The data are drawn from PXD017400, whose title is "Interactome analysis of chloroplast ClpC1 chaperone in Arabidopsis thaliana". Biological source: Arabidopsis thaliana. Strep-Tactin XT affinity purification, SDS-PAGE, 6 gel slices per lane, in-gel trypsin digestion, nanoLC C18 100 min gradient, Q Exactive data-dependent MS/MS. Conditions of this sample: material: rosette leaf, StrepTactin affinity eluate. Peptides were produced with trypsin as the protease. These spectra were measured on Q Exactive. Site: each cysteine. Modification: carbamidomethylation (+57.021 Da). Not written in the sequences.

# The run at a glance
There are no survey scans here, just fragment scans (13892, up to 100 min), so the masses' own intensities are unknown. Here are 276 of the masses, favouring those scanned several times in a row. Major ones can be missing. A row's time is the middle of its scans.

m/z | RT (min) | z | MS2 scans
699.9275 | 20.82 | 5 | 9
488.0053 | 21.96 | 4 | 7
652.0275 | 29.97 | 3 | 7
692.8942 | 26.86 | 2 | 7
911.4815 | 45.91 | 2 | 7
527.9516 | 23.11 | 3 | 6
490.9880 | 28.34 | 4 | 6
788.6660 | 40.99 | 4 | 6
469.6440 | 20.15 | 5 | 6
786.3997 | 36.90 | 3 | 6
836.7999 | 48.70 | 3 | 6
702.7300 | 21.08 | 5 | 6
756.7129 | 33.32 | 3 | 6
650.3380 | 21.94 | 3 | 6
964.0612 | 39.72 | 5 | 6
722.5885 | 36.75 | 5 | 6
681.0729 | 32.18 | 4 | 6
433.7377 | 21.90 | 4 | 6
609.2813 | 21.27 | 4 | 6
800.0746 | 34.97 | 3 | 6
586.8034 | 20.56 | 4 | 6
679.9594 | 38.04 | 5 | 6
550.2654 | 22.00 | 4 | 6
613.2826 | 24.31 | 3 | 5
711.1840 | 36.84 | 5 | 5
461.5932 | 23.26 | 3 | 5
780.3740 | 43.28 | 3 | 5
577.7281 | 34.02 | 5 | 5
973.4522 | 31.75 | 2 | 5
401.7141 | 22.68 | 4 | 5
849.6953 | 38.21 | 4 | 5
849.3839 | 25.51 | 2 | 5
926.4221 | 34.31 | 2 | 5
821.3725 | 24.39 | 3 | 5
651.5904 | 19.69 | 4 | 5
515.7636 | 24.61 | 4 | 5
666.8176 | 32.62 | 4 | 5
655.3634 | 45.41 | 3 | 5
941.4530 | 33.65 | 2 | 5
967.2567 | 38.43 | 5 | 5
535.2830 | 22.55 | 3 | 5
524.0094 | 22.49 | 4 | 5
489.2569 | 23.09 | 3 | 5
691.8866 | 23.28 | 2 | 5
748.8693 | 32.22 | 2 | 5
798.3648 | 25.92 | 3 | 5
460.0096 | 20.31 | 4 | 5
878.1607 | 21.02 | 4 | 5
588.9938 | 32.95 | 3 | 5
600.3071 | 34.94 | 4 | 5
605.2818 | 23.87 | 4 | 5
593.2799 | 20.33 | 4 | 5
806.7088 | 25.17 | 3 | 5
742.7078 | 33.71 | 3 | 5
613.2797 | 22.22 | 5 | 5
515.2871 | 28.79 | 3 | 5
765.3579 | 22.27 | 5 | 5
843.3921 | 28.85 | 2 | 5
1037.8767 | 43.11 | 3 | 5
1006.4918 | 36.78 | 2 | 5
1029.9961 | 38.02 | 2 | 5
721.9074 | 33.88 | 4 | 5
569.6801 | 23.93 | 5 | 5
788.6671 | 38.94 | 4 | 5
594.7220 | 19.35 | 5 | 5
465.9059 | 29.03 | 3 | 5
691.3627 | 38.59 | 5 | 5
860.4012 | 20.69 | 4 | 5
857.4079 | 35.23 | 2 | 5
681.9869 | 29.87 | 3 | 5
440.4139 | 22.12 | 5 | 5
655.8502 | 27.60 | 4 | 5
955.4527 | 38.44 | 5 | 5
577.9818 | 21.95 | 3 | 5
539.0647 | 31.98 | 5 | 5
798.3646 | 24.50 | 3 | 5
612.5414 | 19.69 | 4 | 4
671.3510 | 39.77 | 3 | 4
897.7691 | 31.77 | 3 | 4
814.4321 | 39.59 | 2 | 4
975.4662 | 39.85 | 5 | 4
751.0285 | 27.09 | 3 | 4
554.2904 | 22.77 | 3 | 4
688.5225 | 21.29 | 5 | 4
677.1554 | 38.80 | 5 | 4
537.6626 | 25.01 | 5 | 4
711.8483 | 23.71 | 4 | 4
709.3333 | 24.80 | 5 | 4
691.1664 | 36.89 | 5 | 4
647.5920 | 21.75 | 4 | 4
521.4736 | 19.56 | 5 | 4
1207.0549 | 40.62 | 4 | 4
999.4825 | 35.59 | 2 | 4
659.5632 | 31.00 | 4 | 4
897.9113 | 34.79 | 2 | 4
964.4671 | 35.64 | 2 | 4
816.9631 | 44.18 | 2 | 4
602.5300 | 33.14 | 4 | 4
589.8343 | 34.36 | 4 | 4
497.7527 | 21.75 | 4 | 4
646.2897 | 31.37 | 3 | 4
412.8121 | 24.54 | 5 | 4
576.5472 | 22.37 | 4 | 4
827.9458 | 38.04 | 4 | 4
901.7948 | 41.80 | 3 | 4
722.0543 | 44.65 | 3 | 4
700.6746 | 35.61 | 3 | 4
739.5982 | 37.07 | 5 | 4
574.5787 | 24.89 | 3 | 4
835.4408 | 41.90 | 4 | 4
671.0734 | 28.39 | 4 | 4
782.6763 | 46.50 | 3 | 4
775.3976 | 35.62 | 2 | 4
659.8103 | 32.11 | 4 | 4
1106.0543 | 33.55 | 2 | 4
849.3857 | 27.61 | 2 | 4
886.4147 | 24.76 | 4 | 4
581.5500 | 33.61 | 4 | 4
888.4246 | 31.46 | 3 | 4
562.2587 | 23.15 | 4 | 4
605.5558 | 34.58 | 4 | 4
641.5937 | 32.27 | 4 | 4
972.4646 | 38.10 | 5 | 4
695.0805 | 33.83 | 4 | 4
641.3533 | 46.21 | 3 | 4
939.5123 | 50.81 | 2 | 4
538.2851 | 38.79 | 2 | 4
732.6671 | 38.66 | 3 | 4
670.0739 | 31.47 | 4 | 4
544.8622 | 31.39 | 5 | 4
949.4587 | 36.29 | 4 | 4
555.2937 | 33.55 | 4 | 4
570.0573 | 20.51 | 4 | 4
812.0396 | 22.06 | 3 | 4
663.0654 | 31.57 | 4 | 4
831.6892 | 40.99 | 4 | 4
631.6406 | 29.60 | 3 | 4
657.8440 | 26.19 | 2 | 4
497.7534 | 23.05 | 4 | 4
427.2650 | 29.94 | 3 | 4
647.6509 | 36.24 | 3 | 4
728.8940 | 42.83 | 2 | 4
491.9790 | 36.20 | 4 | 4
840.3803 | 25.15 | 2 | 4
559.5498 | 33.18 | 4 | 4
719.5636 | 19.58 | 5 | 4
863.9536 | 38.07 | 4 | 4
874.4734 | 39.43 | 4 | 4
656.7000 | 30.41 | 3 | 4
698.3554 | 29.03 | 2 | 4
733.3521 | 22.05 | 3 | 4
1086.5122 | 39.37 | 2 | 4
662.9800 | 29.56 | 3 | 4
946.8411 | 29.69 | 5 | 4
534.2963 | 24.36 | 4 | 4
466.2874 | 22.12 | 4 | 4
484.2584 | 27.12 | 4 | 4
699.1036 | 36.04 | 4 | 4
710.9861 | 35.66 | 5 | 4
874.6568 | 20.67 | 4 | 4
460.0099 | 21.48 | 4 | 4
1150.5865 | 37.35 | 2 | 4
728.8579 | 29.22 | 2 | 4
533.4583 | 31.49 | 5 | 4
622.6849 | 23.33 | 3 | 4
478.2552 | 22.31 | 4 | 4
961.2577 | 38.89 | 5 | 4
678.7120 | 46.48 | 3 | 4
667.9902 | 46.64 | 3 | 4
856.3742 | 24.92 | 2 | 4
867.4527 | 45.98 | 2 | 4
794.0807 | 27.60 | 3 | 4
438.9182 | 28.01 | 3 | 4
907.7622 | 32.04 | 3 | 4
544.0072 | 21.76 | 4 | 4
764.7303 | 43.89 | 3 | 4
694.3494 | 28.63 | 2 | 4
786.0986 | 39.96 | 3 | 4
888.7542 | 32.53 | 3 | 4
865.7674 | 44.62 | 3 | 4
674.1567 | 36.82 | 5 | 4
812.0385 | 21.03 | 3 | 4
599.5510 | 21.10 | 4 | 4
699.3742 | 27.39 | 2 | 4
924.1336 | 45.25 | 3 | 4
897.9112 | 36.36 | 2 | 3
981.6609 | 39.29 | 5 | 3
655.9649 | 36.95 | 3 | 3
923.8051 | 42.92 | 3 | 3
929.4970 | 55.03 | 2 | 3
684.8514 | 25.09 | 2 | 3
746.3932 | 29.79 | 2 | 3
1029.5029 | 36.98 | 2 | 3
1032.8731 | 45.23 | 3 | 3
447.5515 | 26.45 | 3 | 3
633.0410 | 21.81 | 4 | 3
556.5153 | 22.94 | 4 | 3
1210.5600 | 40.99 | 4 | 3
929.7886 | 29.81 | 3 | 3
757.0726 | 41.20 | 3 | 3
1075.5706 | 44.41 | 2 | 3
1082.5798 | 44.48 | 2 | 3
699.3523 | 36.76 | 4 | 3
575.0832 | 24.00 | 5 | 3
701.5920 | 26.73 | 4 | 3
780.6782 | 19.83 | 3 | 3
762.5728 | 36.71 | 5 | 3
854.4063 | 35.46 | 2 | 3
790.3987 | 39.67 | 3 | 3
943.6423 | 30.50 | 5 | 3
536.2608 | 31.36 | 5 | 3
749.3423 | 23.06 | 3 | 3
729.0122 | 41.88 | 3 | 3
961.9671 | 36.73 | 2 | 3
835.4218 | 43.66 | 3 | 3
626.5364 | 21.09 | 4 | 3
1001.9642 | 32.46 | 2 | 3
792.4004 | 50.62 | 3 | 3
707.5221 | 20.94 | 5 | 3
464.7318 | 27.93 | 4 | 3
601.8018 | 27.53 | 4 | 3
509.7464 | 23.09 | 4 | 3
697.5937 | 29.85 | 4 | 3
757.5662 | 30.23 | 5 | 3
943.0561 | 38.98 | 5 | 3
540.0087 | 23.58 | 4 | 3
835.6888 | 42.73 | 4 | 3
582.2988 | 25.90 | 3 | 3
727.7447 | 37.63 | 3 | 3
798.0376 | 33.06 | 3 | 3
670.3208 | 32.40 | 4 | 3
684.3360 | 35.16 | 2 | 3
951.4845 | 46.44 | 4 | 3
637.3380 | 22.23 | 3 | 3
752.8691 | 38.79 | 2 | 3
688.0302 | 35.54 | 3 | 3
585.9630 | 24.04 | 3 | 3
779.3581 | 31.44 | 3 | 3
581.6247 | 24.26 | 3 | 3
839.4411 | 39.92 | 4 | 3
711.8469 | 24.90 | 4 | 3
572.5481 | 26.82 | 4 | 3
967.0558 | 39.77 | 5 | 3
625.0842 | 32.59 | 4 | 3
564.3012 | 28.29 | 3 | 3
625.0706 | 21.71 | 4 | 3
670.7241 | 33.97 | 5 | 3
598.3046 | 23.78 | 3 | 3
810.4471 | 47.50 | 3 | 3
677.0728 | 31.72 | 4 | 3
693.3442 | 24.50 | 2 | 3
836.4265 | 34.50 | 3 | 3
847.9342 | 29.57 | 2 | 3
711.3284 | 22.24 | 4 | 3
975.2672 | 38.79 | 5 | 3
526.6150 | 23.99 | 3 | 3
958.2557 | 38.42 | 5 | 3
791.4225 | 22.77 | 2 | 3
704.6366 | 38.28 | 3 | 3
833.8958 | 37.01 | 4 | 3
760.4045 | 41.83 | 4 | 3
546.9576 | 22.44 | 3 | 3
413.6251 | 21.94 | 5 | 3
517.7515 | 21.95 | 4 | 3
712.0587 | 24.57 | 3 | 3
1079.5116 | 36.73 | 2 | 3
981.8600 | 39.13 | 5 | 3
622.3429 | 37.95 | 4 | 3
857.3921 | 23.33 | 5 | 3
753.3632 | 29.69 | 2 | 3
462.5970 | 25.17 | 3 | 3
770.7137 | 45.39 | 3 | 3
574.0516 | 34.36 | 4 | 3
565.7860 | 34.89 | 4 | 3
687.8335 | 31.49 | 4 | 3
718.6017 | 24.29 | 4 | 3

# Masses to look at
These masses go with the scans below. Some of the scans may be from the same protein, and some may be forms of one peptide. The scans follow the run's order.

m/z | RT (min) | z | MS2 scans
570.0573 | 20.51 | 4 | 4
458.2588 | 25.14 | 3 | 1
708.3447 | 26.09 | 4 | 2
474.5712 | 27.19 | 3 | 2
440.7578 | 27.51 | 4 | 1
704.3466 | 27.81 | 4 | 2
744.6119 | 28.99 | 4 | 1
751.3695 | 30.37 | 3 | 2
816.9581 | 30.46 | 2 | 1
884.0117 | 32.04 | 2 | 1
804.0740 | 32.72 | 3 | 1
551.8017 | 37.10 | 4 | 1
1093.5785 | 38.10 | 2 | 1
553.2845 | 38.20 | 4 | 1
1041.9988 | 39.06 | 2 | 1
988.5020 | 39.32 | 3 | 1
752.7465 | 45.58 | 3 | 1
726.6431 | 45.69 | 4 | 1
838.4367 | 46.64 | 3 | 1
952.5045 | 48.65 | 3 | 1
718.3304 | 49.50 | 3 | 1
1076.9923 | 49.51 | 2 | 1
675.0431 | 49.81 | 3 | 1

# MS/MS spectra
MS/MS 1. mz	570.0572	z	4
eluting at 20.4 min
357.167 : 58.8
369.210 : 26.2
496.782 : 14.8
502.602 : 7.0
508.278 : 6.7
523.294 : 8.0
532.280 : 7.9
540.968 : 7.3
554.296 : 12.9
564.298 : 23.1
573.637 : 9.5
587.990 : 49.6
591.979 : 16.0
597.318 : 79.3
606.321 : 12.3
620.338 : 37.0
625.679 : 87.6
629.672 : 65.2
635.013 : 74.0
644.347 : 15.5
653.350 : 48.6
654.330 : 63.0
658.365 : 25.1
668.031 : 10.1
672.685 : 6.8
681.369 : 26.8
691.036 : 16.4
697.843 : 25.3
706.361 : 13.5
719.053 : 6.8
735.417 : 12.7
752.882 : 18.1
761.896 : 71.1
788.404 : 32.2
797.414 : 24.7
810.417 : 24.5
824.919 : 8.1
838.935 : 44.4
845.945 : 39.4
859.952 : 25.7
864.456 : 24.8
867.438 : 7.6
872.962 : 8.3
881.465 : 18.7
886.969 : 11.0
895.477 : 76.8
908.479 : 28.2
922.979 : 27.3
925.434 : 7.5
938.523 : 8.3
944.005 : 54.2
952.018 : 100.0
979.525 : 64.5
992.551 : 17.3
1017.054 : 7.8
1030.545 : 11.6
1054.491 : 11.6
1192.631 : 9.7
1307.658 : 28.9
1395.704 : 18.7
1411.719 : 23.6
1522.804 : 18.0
Ions assigned:
mz,ion
658.365,y7
735.417,b6
864.456,b7 +E
992.551,b8 +K
496.782,b8++
1192.631,b10 +AE
1307.658,b11 +D
654.330,b11++
697.843,b12++ +S
1522.804,b13 +K
761.896,b13++
810.417,b14++ +P
859.952,b15++ +V
573.637,b15+++
895.477,b16++ +A
597.318,b16+++
952.018,b17++ +I
635.013,b17+++
691.036,b19+++ +PA
523.294,b9-H2O++
752.882,b13-H2O++
886.969,b16-NH3++
Assignment: LLNKEHEKAEDSKPVAIPATS
Probability: 0.99
Alternatives: -

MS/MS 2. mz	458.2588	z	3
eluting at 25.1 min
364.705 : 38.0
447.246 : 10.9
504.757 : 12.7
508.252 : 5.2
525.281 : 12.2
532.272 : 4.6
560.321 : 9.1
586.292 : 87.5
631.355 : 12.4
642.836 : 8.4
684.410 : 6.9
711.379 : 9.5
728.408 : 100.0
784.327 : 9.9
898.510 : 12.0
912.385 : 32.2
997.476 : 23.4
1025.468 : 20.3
Ions assigned:
mz,ion
560.321,y5
631.355,y6 +A
728.408,y7 +P
364.705,y7++
898.510,y9 +GI
532.272,b5
711.379,y7-NH3
525.281,internal-PANNK
Assignment: FVDIGIPANNKGK
Probability: 0.90
Alternatives: -

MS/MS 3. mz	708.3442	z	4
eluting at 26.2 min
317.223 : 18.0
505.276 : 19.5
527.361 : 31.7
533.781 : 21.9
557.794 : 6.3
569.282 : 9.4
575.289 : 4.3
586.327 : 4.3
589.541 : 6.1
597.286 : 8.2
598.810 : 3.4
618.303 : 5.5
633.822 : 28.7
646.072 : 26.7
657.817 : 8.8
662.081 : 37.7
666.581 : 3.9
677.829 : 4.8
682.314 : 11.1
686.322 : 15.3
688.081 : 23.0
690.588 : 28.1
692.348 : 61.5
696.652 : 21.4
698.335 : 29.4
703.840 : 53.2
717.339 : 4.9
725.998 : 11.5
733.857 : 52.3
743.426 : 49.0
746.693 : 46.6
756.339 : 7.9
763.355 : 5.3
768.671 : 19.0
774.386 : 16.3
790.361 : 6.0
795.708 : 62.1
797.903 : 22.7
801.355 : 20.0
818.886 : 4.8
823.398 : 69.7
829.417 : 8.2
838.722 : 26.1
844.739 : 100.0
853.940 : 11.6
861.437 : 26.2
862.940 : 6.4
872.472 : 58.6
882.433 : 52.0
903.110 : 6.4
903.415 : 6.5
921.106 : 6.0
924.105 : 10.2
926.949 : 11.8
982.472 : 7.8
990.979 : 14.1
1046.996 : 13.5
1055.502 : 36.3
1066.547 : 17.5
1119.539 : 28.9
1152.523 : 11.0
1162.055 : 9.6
Ions assigned:
mz,ion
317.223,y3 +GLK
527.361,y5 +PI
743.426,y7 +SE
872.472,y8 +E
505.276,y9++ +H
1066.547,y10 +G
533.781,y10++
633.822,y12++ +AE
698.335,y13++ +E
733.857,y14++ +A
797.903,y15++ +K
575.289,y16+++ +E
926.949,y17++ +E
618.303,y17+++
990.979,y18++ +Q
1055.502,y19++ +E
1119.539,y20++ +K
746.693,y20+++
795.708,y21+++ +M(ox)
844.739,y22+++ +F
882.433,y23+++ +L
690.588,y24++++ +N
696.652,b18+++
1152.523,b20++ +SE
768.671,b20+++
838.722,b22+++ +PI
982.472,y18-NH3++
1046.996,y19-NH3++
692.348,prec-CH4SO++++
703.840,prec-H2O++++
Assignment: ANLFM(ox)KEQEEKAEAEGHESEPIGLK
Probability: 0.99
Alternatives: -

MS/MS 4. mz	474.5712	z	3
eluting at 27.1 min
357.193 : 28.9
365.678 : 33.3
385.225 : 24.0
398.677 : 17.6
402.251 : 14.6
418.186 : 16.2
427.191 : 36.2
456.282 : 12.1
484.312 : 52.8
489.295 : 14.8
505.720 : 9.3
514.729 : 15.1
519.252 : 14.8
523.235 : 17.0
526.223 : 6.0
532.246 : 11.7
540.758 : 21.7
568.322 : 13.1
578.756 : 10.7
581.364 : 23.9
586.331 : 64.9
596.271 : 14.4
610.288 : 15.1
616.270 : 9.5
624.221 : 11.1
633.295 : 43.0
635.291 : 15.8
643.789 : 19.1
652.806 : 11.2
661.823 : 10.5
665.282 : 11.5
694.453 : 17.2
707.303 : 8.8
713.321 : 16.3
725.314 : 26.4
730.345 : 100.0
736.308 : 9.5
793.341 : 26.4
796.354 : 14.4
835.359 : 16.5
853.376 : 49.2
Ions assigned: none
Assignment: no peptide assigned
Part of the spectrum fits: KIEIPLPNEQSR, 3+, precursor 475.27. Ions: b4 484.312, y4 519.252, b5 581.364, y5 633.295, b6 694.453, y6 730.345

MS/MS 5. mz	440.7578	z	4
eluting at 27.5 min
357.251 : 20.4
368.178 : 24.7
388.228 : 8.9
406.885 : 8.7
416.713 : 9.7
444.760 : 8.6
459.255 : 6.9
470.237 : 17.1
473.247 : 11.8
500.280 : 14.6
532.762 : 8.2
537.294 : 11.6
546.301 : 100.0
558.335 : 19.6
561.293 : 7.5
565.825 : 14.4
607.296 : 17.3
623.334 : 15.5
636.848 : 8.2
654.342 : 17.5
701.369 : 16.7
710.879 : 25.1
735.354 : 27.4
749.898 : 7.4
Ions assigned:
mz,ion
357.251,y3 +PIK
546.301,y9++
654.342,y11++ +TD
710.879,y12++ +L
537.294,y9-H2O++
470.237,internal-TDPR
607.296,internal-PRTDH
735.354,internal-PRTDHQ
Assignment: LLILTDPRTDHQPIK
Probability: 0.90
Alternatives: -

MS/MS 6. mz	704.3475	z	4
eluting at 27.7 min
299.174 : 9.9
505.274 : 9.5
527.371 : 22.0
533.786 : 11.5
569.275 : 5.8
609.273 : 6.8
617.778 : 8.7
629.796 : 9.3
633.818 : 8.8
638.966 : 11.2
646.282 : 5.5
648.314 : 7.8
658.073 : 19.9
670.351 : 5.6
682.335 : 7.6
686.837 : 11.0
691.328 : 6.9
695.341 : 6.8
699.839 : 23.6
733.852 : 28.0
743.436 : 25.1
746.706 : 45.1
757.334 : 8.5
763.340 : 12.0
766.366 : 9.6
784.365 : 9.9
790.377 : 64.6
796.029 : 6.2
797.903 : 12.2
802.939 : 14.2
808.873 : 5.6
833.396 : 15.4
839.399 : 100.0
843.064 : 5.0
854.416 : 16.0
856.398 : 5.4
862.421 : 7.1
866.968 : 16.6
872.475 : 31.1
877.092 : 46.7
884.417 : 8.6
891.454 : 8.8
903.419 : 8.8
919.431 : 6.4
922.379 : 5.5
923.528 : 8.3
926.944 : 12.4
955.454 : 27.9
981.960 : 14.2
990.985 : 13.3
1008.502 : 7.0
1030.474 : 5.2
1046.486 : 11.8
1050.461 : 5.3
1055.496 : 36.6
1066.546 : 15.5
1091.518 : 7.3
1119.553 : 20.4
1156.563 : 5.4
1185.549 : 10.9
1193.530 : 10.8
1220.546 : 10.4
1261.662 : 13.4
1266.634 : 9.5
Against scan 3, the neutral mass is about 15.99 Da lighter. Recurring here: scan 3's y12++, y14++, y15++, y17++, y18++, y19++, y20++ and y20+++. Shifted by that mass, divided by the ion's charge: scan 3's b18+++ to 691.328, b20+++ to 763.340, b22+++ to 833.396, y21+++ to 790.377, y22+++ to 839.399.
Ions assigned:
mz,ion
743.436,y7
872.475,y8 +E
505.274,y9++ +H
1066.546,y10 +G
533.786,y10++
1266.634,y12 +AE
633.818,y12++
733.852,y14++ +AE
797.903,y15++ +K
862.421,y16++ +E
926.944,y17++ +E
990.985,y18++ +Q
1055.496,y19++ +E
1119.553,y20++ +K
746.706,y20+++
790.377,y21+++ +M
839.399,y22+++ +F
877.092,y23+++ +L
658.073,y23++++
299.174,b3 +ANL
1091.518,b9
1220.546,b10 +E
903.419,b16++
648.314,b17+++ +H
691.328,b18+++ +E
763.340,b20+++ +SE
833.396,b22+++ +PI
981.960,y18-H2O++
1046.486,y19-H2O++
766.366,b13-NH3++
699.839,prec-H2O++++
Assignment: ANLFMKEQEEKAEAEGHESEPIGLK
Probability: 0.99
Alternatives: -

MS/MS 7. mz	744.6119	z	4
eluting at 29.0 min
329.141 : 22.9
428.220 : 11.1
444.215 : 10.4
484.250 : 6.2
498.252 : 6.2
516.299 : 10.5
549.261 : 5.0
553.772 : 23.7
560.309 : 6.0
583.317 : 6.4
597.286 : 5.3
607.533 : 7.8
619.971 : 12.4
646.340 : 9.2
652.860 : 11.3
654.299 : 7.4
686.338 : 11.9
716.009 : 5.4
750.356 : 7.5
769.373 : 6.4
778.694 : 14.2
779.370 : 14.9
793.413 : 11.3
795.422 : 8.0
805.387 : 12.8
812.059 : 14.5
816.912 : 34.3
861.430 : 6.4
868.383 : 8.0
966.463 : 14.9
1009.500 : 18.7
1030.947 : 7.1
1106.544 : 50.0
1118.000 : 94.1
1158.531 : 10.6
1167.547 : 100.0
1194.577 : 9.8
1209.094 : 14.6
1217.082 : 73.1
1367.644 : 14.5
Ions assigned:
mz,ion
646.340,y5
793.413,y6 +F
1009.500,y8 +SE
1106.544,y9 +P
553.772,y9++
597.286,y10++ +S
1367.644,y12 +SS
966.463,y17++
1118.000,y20++ +SES
1167.547,y21++ +V
778.694,y21+++
1217.082,y22++ +V
444.215,b4
769.373,b14++
1158.531,y21-H2O++
329.141,internal-NDV
Assignment: TINDVVVSESNHELASSSPSEFEKNQK
Probability: 0.90
Alternatives: -

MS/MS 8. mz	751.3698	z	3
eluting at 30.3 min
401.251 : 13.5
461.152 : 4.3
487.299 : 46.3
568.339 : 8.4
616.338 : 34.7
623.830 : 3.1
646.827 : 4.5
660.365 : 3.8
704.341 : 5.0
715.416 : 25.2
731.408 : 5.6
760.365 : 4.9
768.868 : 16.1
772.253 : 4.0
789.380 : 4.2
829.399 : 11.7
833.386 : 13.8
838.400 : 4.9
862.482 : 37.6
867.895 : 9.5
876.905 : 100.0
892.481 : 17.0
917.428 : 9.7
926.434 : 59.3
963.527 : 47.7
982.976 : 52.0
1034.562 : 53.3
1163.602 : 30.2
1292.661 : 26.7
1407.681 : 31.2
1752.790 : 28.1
Ions assigned:
mz,ion
487.299,y4
616.338,y5 +E
715.416,y6 +V
862.482,y7 +F
963.527,y8 +T
1034.562,y9 +A
1163.602,y10 +E
1292.661,y11 +E
646.827,y11++
1407.681,y12 +D
704.341,y12++
768.868,y13++ +E
833.386,y14++ +E
1752.790,y15 +S
876.905,y15++
926.434,y16++ +V
982.976,y17++ +L
867.895,y15-H2O++
917.428,y16-H2O++
461.152,internal-SEED
Assignment: TSVLVSEEDEEATFVEPSKR
Probability: 0.99
Alternatives: -

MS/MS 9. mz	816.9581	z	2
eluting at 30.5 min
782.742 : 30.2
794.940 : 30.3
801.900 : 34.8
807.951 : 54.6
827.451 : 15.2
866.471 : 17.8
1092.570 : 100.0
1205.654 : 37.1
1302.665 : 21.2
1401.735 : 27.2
Ions assigned:
mz,ion
866.471,y7
1092.570,y9 +PE
1205.654,y10 +I
1401.735,y12-NH3
807.951,prec-H2O++
Assignment: ITGRIPESLTNIYR
Probability: 0.60
Alternatives: -

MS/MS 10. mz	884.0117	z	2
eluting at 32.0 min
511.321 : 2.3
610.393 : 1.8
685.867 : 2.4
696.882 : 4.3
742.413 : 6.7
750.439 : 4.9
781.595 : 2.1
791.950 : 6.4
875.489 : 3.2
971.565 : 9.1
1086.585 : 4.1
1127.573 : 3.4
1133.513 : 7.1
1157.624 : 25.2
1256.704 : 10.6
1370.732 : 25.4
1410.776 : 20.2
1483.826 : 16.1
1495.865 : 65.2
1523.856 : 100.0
Ions assigned:
mz,ion
971.565,y9
1086.585,y10 +D
1157.624,y11 +A
1256.704,y12 +V
1370.732,y13 +N
685.867,y13++
1483.826,y14 +L
742.413,y14++
791.950,y15++ +V
511.321,b5
610.393,b6 +V
1410.776,b14
1523.856,b15 +I
696.882,b14-H2O++
1495.865,a15
875.489,prec-NH3++
Assignment: LAVLNVADNRISGSIPK
Probability: 0.99
Alternatives: -

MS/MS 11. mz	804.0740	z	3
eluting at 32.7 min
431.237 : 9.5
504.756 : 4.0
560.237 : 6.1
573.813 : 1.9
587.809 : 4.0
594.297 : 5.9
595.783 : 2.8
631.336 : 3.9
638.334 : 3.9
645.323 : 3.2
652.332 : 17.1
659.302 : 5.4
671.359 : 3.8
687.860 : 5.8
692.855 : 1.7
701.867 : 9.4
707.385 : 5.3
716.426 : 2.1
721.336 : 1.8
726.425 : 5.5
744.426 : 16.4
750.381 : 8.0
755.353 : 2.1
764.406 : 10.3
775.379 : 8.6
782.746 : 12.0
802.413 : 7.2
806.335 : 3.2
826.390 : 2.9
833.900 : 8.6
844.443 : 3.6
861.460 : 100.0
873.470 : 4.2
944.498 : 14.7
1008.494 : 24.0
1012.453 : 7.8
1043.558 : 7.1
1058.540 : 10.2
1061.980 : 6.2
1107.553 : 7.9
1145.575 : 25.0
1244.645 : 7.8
Ions assigned:
mz,ion
594.297,y5
707.385,y6 +L
764.406,y7 +G
861.460,y8 +P
431.237,y8++
1008.494,y9 +M(ox)
504.756,y9++
1107.553,y10 +V
833.900,y15++
631.336,b6
744.426,b7 +I
587.809,b11++
652.332,b12++ +E
701.867,b13++ +V
775.379,b14++ +M(ox)
844.443,y8-NH3
944.498,y9-CH4SO
1043.558,y10-CH4SO
726.425,b7-H2O
692.855,b13-H2O++
782.746,prec-CH4SO+++
560.237,internal-PGFEE
659.302,internal-PGFEEV
Assignment: TGDKTKIPGFEEVM(ox)PGLNFGTR
Probability: 0.90
Alternatives: -

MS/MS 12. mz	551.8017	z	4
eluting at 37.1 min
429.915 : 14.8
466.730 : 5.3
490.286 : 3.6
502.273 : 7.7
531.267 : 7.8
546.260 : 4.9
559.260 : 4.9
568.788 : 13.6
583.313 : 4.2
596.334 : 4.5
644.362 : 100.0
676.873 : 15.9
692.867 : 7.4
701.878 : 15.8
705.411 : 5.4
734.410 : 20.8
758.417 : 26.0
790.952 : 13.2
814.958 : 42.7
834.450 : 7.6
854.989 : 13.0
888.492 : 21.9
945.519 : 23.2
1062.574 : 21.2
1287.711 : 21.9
Ions assigned:
mz,ion
490.286,y4
705.411,y6 +SK
834.450,y7 +E
1062.574,y9 +DL
1287.711,y11 +PK
644.362,y11++
429.915,y11+++
701.878,y12++ +D
758.417,y13++ +L
814.958,y14++ +L
888.492,y15++ +F
945.519,y16++ +N
692.867,y12-H2O++
559.260,b5-NH3
676.873,b12-H2O++
583.313,internal-PKDLE
Assignment: ISNNFLLDPKDLESKLTEK
Probability: 0.99
Alternatives: -

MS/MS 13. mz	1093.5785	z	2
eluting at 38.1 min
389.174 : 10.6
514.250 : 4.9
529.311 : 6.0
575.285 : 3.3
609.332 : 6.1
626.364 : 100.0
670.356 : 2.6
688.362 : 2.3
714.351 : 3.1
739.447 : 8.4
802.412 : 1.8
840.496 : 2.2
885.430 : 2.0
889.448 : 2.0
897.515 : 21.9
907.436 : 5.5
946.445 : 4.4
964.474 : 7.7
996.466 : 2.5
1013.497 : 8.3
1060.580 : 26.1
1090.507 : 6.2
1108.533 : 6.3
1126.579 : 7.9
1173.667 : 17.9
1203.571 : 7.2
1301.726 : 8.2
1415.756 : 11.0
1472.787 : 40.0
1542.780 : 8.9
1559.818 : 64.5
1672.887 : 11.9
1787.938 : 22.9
Ions assigned:
mz,ion
529.311,y5
626.364,y6 +P
739.447,y7 +I
840.496,y8 +T
897.515,y9 +G
1060.580,y10 +Y
1173.667,y11 +L
1301.726,y12 +Q
1415.756,y13 +N
1472.787,y14 +G
1559.818,y15 +S
1672.887,y16 +L
1787.938,y17 +D
514.250,b5
885.430,b9
1013.497,b10 +Q
1126.579,b11 +L
609.332,b6-H2O
996.466,b10-NH3
1542.780,b15-H2O
Assignment: LADVDLSGNQLYGTIPPSLGR
Probability: 0.99
Alternatives: -

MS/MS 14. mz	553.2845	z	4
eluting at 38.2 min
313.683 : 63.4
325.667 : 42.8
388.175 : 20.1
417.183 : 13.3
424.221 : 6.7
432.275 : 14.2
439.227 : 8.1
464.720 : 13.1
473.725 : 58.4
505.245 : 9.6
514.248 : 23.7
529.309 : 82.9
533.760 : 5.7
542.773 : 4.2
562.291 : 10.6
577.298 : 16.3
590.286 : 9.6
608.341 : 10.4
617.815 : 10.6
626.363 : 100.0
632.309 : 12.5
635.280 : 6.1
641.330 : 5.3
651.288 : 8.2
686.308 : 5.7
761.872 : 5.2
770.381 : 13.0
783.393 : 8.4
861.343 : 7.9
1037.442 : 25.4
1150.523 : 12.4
Ions assigned:
mz,ion
529.309,y5
626.363,y6 +P
313.683,y6++
651.288,b6
1037.442,b10
1150.523,b11 +L
608.341,y6-H2O
Assignment: LADVDLSGNQLYGTIPPSLGR + an aluminium ion in place of three protons (+23.958 Da) (site open)
Probability: 0.40
Alternatives: -

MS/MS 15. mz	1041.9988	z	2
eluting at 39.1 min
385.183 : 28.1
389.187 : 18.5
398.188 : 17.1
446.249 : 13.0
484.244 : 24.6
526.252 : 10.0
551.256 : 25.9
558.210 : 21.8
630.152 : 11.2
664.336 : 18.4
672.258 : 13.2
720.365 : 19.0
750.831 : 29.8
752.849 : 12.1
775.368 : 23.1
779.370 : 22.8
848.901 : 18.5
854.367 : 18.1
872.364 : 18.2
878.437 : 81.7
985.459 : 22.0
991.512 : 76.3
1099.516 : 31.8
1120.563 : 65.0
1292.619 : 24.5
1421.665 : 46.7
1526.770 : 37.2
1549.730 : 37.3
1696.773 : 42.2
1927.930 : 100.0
Ions assigned:
mz,ion
779.370,y7
878.437,y8 +V
991.512,y9 +I
1292.619,y11 +DW
1421.665,y12 +E
1549.730,y13 +Q
775.368,y13++
Assignment: YAIEGQEDWIVELDSSTK
Probability: 0.90
Alternatives: -

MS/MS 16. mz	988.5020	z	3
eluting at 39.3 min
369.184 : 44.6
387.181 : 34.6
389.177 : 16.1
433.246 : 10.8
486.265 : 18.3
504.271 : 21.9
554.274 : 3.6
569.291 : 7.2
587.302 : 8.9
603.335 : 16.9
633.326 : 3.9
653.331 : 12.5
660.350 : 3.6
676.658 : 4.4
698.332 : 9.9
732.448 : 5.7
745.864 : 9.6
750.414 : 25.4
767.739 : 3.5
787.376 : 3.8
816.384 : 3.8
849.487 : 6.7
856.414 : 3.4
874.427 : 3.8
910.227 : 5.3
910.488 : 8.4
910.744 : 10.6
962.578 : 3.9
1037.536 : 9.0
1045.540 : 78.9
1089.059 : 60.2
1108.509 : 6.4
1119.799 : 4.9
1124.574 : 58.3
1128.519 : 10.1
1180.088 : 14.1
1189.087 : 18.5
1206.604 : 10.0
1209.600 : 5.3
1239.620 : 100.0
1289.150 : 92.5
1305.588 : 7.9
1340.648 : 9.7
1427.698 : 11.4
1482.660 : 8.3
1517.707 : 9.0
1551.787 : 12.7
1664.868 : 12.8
Ions assigned:
mz,ion
433.246,y5
504.271,y6 +A
603.335,y7 +V
750.414,y8 +F
849.487,y9 +V
962.578,y10 +L
1664.868,y16
1045.540,y20++
1089.059,y21++ +S
1124.574,y22++ +A
1189.087,y23++ +E
1239.620,y24++ +T
1289.150,y25++ +V
387.181,b4
486.265,b5 +V
587.302,b6 +T
787.376,b8 +EA
874.427,b9 +S
1180.088,y23-H2O++
369.184,b4-H2O
569.291,b6-H2O
698.332,b7-H2O
856.414,b9-H2O
Assignment: (ac)-ASSVVTEASPTNLNSKEEDLVFVAGATGK
Probability: 0.35
Alternatives: -

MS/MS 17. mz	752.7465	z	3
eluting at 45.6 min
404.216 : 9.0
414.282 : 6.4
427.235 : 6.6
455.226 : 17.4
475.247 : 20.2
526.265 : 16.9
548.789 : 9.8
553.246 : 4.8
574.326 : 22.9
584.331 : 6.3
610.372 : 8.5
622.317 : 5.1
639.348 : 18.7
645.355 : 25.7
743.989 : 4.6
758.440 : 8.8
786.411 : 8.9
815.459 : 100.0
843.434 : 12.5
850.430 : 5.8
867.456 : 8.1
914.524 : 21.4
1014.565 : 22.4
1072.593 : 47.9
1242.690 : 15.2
Ions assigned:
mz,ion
404.216,y4
475.247,y5 +A
574.326,y6 +V
645.355,y7 +A
758.440,y8 +L
815.459,y9 +G
914.524,y10 +V
1072.593,y12 +GT
1242.690,y14 +GL
1014.565,y22++
867.456,b9
584.331,y13-H2O++
850.430,b9-NH3
455.226,internal-PGSNV
Assignment: VEPGSNVAIFGLGTVGLAVAEGAK
Probability: 0.90
Alternatives: -

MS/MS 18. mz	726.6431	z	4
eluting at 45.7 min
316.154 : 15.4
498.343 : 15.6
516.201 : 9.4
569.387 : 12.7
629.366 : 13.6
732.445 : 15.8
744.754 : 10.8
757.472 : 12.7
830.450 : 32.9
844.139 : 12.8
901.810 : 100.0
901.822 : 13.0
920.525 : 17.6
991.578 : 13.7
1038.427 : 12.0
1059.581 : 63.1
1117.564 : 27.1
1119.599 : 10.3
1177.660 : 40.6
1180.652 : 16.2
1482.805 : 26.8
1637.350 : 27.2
Ions assigned:
mz,ion
629.366,y6
757.472,y7 +K
920.525,y8 +Y
991.578,y9 +A
1177.660,y11 +SV
1059.581,y19++
1180.652,y21++ +EL
830.450,y22+++ +E
901.810,y24+++ +DV
316.154,b3 +TVD
Assignment: TVDVEELSVEERNLLSVAYKNVIGAR
Probability: 0.90
Alternatives: -

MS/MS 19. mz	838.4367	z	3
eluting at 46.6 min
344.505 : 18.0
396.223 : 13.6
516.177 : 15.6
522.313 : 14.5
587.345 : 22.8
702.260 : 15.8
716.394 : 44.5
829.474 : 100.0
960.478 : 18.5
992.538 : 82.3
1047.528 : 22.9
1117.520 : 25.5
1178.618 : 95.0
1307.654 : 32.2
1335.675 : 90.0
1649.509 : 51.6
Ions assigned:
mz,ion
587.345,y5
716.394,y6 +E
829.474,y7 +L
992.538,y8 +Y
1178.618,y9 +W
1307.654,y10 +E
1335.675,b12
Assignment: ISLKDGLSQTYEWYLENVVQK
Probability: 0.90
Alternatives: -

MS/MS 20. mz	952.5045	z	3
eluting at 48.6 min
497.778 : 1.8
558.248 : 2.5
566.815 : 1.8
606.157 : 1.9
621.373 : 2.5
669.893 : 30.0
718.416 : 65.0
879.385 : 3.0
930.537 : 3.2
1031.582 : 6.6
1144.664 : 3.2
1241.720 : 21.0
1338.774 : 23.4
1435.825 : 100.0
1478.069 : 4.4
Ions assigned:
mz,ion
930.537,y8
1031.582,y9 +T
1144.664,y10 +I
1241.720,y11 +P
1338.774,y12 +P
669.893,y12++
1435.825,y13 +P
718.416,y13++
879.385,b9
Assignment: DSTTANFAAANSGVIPPPITTLSNLINR
Probability: 0.90
Alternatives: -

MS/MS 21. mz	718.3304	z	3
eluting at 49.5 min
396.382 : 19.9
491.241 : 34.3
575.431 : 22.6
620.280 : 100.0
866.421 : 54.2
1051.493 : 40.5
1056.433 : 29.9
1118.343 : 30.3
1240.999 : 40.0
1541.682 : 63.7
Ions assigned:
mz,ion
491.241,y4
620.280,y5 +E
866.421,y7 +FV
1051.493,y9 +NA
Assignment: AYADGTQTFFNAFVEAMNR
Probability: 0.60
Alternatives: -

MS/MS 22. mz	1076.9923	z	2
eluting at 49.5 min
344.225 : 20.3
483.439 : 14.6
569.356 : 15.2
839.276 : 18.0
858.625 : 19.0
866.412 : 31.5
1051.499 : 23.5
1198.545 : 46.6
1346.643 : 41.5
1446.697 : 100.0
Ions assigned:
mz,ion
866.412,y7
1051.499,y9 +NA
1198.545,y10 +F
1446.697,y12 +TF
Assignment: AYADGTQTFFNAFVEAMNR
Probability: 0.60
Alternatives: -

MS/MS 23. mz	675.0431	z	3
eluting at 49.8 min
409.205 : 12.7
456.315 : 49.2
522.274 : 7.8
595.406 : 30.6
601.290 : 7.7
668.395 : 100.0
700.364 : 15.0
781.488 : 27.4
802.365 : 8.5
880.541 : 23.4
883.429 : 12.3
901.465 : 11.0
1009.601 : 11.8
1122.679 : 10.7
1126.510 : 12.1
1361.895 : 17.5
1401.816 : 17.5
Ions assigned:
mz,ion
456.315,y4
668.395,y6 +PD
781.488,y7 +I
880.541,y8 +V
1009.601,y9 +E
1122.679,y10 +I
802.365,b9
883.429,b10-H2O
409.205,internal-PDPV
Assignment: GGSPGDLFAVIEVIPDPVLK
Probability: 0.90
Alternatives: -

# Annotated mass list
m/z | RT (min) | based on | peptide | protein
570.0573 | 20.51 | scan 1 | LLNKEHEKAEDSKPVAIPATS | RPN8A
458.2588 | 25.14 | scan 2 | FVDIGIPANNKGK | RPSaA (or a close relative)
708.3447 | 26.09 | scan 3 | ANLFM(ox)KEQEEKAEAEGHESEPIGLK | F14M2.10
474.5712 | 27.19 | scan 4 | no label | -
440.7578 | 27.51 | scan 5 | LLILTDPRTDHQPIK | RPSaA (or a close relative)
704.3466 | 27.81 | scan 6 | ANLFMKEQEEKAEAEGHESEPIGLK | F14M2.10
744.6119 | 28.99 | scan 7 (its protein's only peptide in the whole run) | TINDVVVSESNHELASSSPSEFEKNQK | SOT17 (rests on one peptide)
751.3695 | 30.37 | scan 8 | TSVLVSEEDEEATFVEPSKR | CYFBP
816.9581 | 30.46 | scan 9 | ITGRIPESLTNIYR (uncertain) | Leucine-rich repeat (LRR) family protein (Q9LT39), if the peptide is right
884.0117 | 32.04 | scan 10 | LAVLNVADNRISGSIPK | Leucine-rich repeat (LRR) family protein (Q9LT39)
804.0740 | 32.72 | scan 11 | TGDKTKIPGFEEVM(ox)PGLNFGTR | F14M2.10
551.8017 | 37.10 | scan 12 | ISNNFLLDPKDLESKLTEK | PAT
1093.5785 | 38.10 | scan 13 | LADVDLSGNQLYGTIPPSLGR | Leucine-rich repeat (LRR) family protein (Q9LT39)
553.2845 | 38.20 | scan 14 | LADVDLSGNQLYGTIPPSLGR + an aluminium ion in place of three protons (+23.958 Da) (site open) (only a guess) | Leucine-rich repeat (LRR) family protein (Q9LT39), if the peptide is right
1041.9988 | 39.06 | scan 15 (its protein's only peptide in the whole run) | YAIEGQEDWIVELDSSTK | DNA-directed primase/polymerase protein (A0A7G2FHP0) (rests on one peptide)
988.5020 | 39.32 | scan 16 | (ac)-ASSVVTEASPTNLNSKEEDLVFVAGATGK (only a guess) | TIC62, if the peptide is right
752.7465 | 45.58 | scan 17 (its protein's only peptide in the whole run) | VEPGSNVAIFGLGTVGLAVAEGAK | ADH2 (rests on one peptide)
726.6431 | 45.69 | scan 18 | TVDVEELSVEERNLLSVAYKNVIGAR | GRF3
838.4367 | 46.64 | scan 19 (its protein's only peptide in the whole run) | ISLKDGLSQTYEWYLENVVQK | GER2 (rests on one peptide)
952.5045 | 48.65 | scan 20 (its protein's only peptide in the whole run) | DSTTANFAAANSGVIPPPITTLSNLINR | PER67 (rests on one peptide)
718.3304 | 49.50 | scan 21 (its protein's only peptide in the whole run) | AYADGTQTFFNAFVEAMNR (uncertain) | PER33 (or a close relative), if the peptide is right (rests on one peptide)
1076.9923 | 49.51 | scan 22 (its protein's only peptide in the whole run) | AYADGTQTFFNAFVEAMNR (uncertain) | PER33 (or a close relative), if the peptide is right (rests on one peptide)
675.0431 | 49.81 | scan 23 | GGSPGDLFAVIEVIPDPVLK | Uncharacterized protein (A0A5S9Y0X2)

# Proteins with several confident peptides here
- Scans 2 and 5: 2 peptides of Small ribosomal subunit protein uS2z (RPSaA, Q08682). These scans cover residues 125-139 and 160-172 of its 298 residues. Each could also come from a close relative.
- Scans 3, 6 and 11: 2 peptides of F14M2.10 protein (F14M2.10, Q9LQ30). These scans cover residues 120-144 and 236-257 of its 341 residues.
- Scans 10 and 13: 2 peptides of Leucine-rich repeat (LRR) family protein (At3g20820, Q9LT39). These scans cover residues 153-169 and 225-245 of its 365 residues. Scans 9 and 14 may belong here too.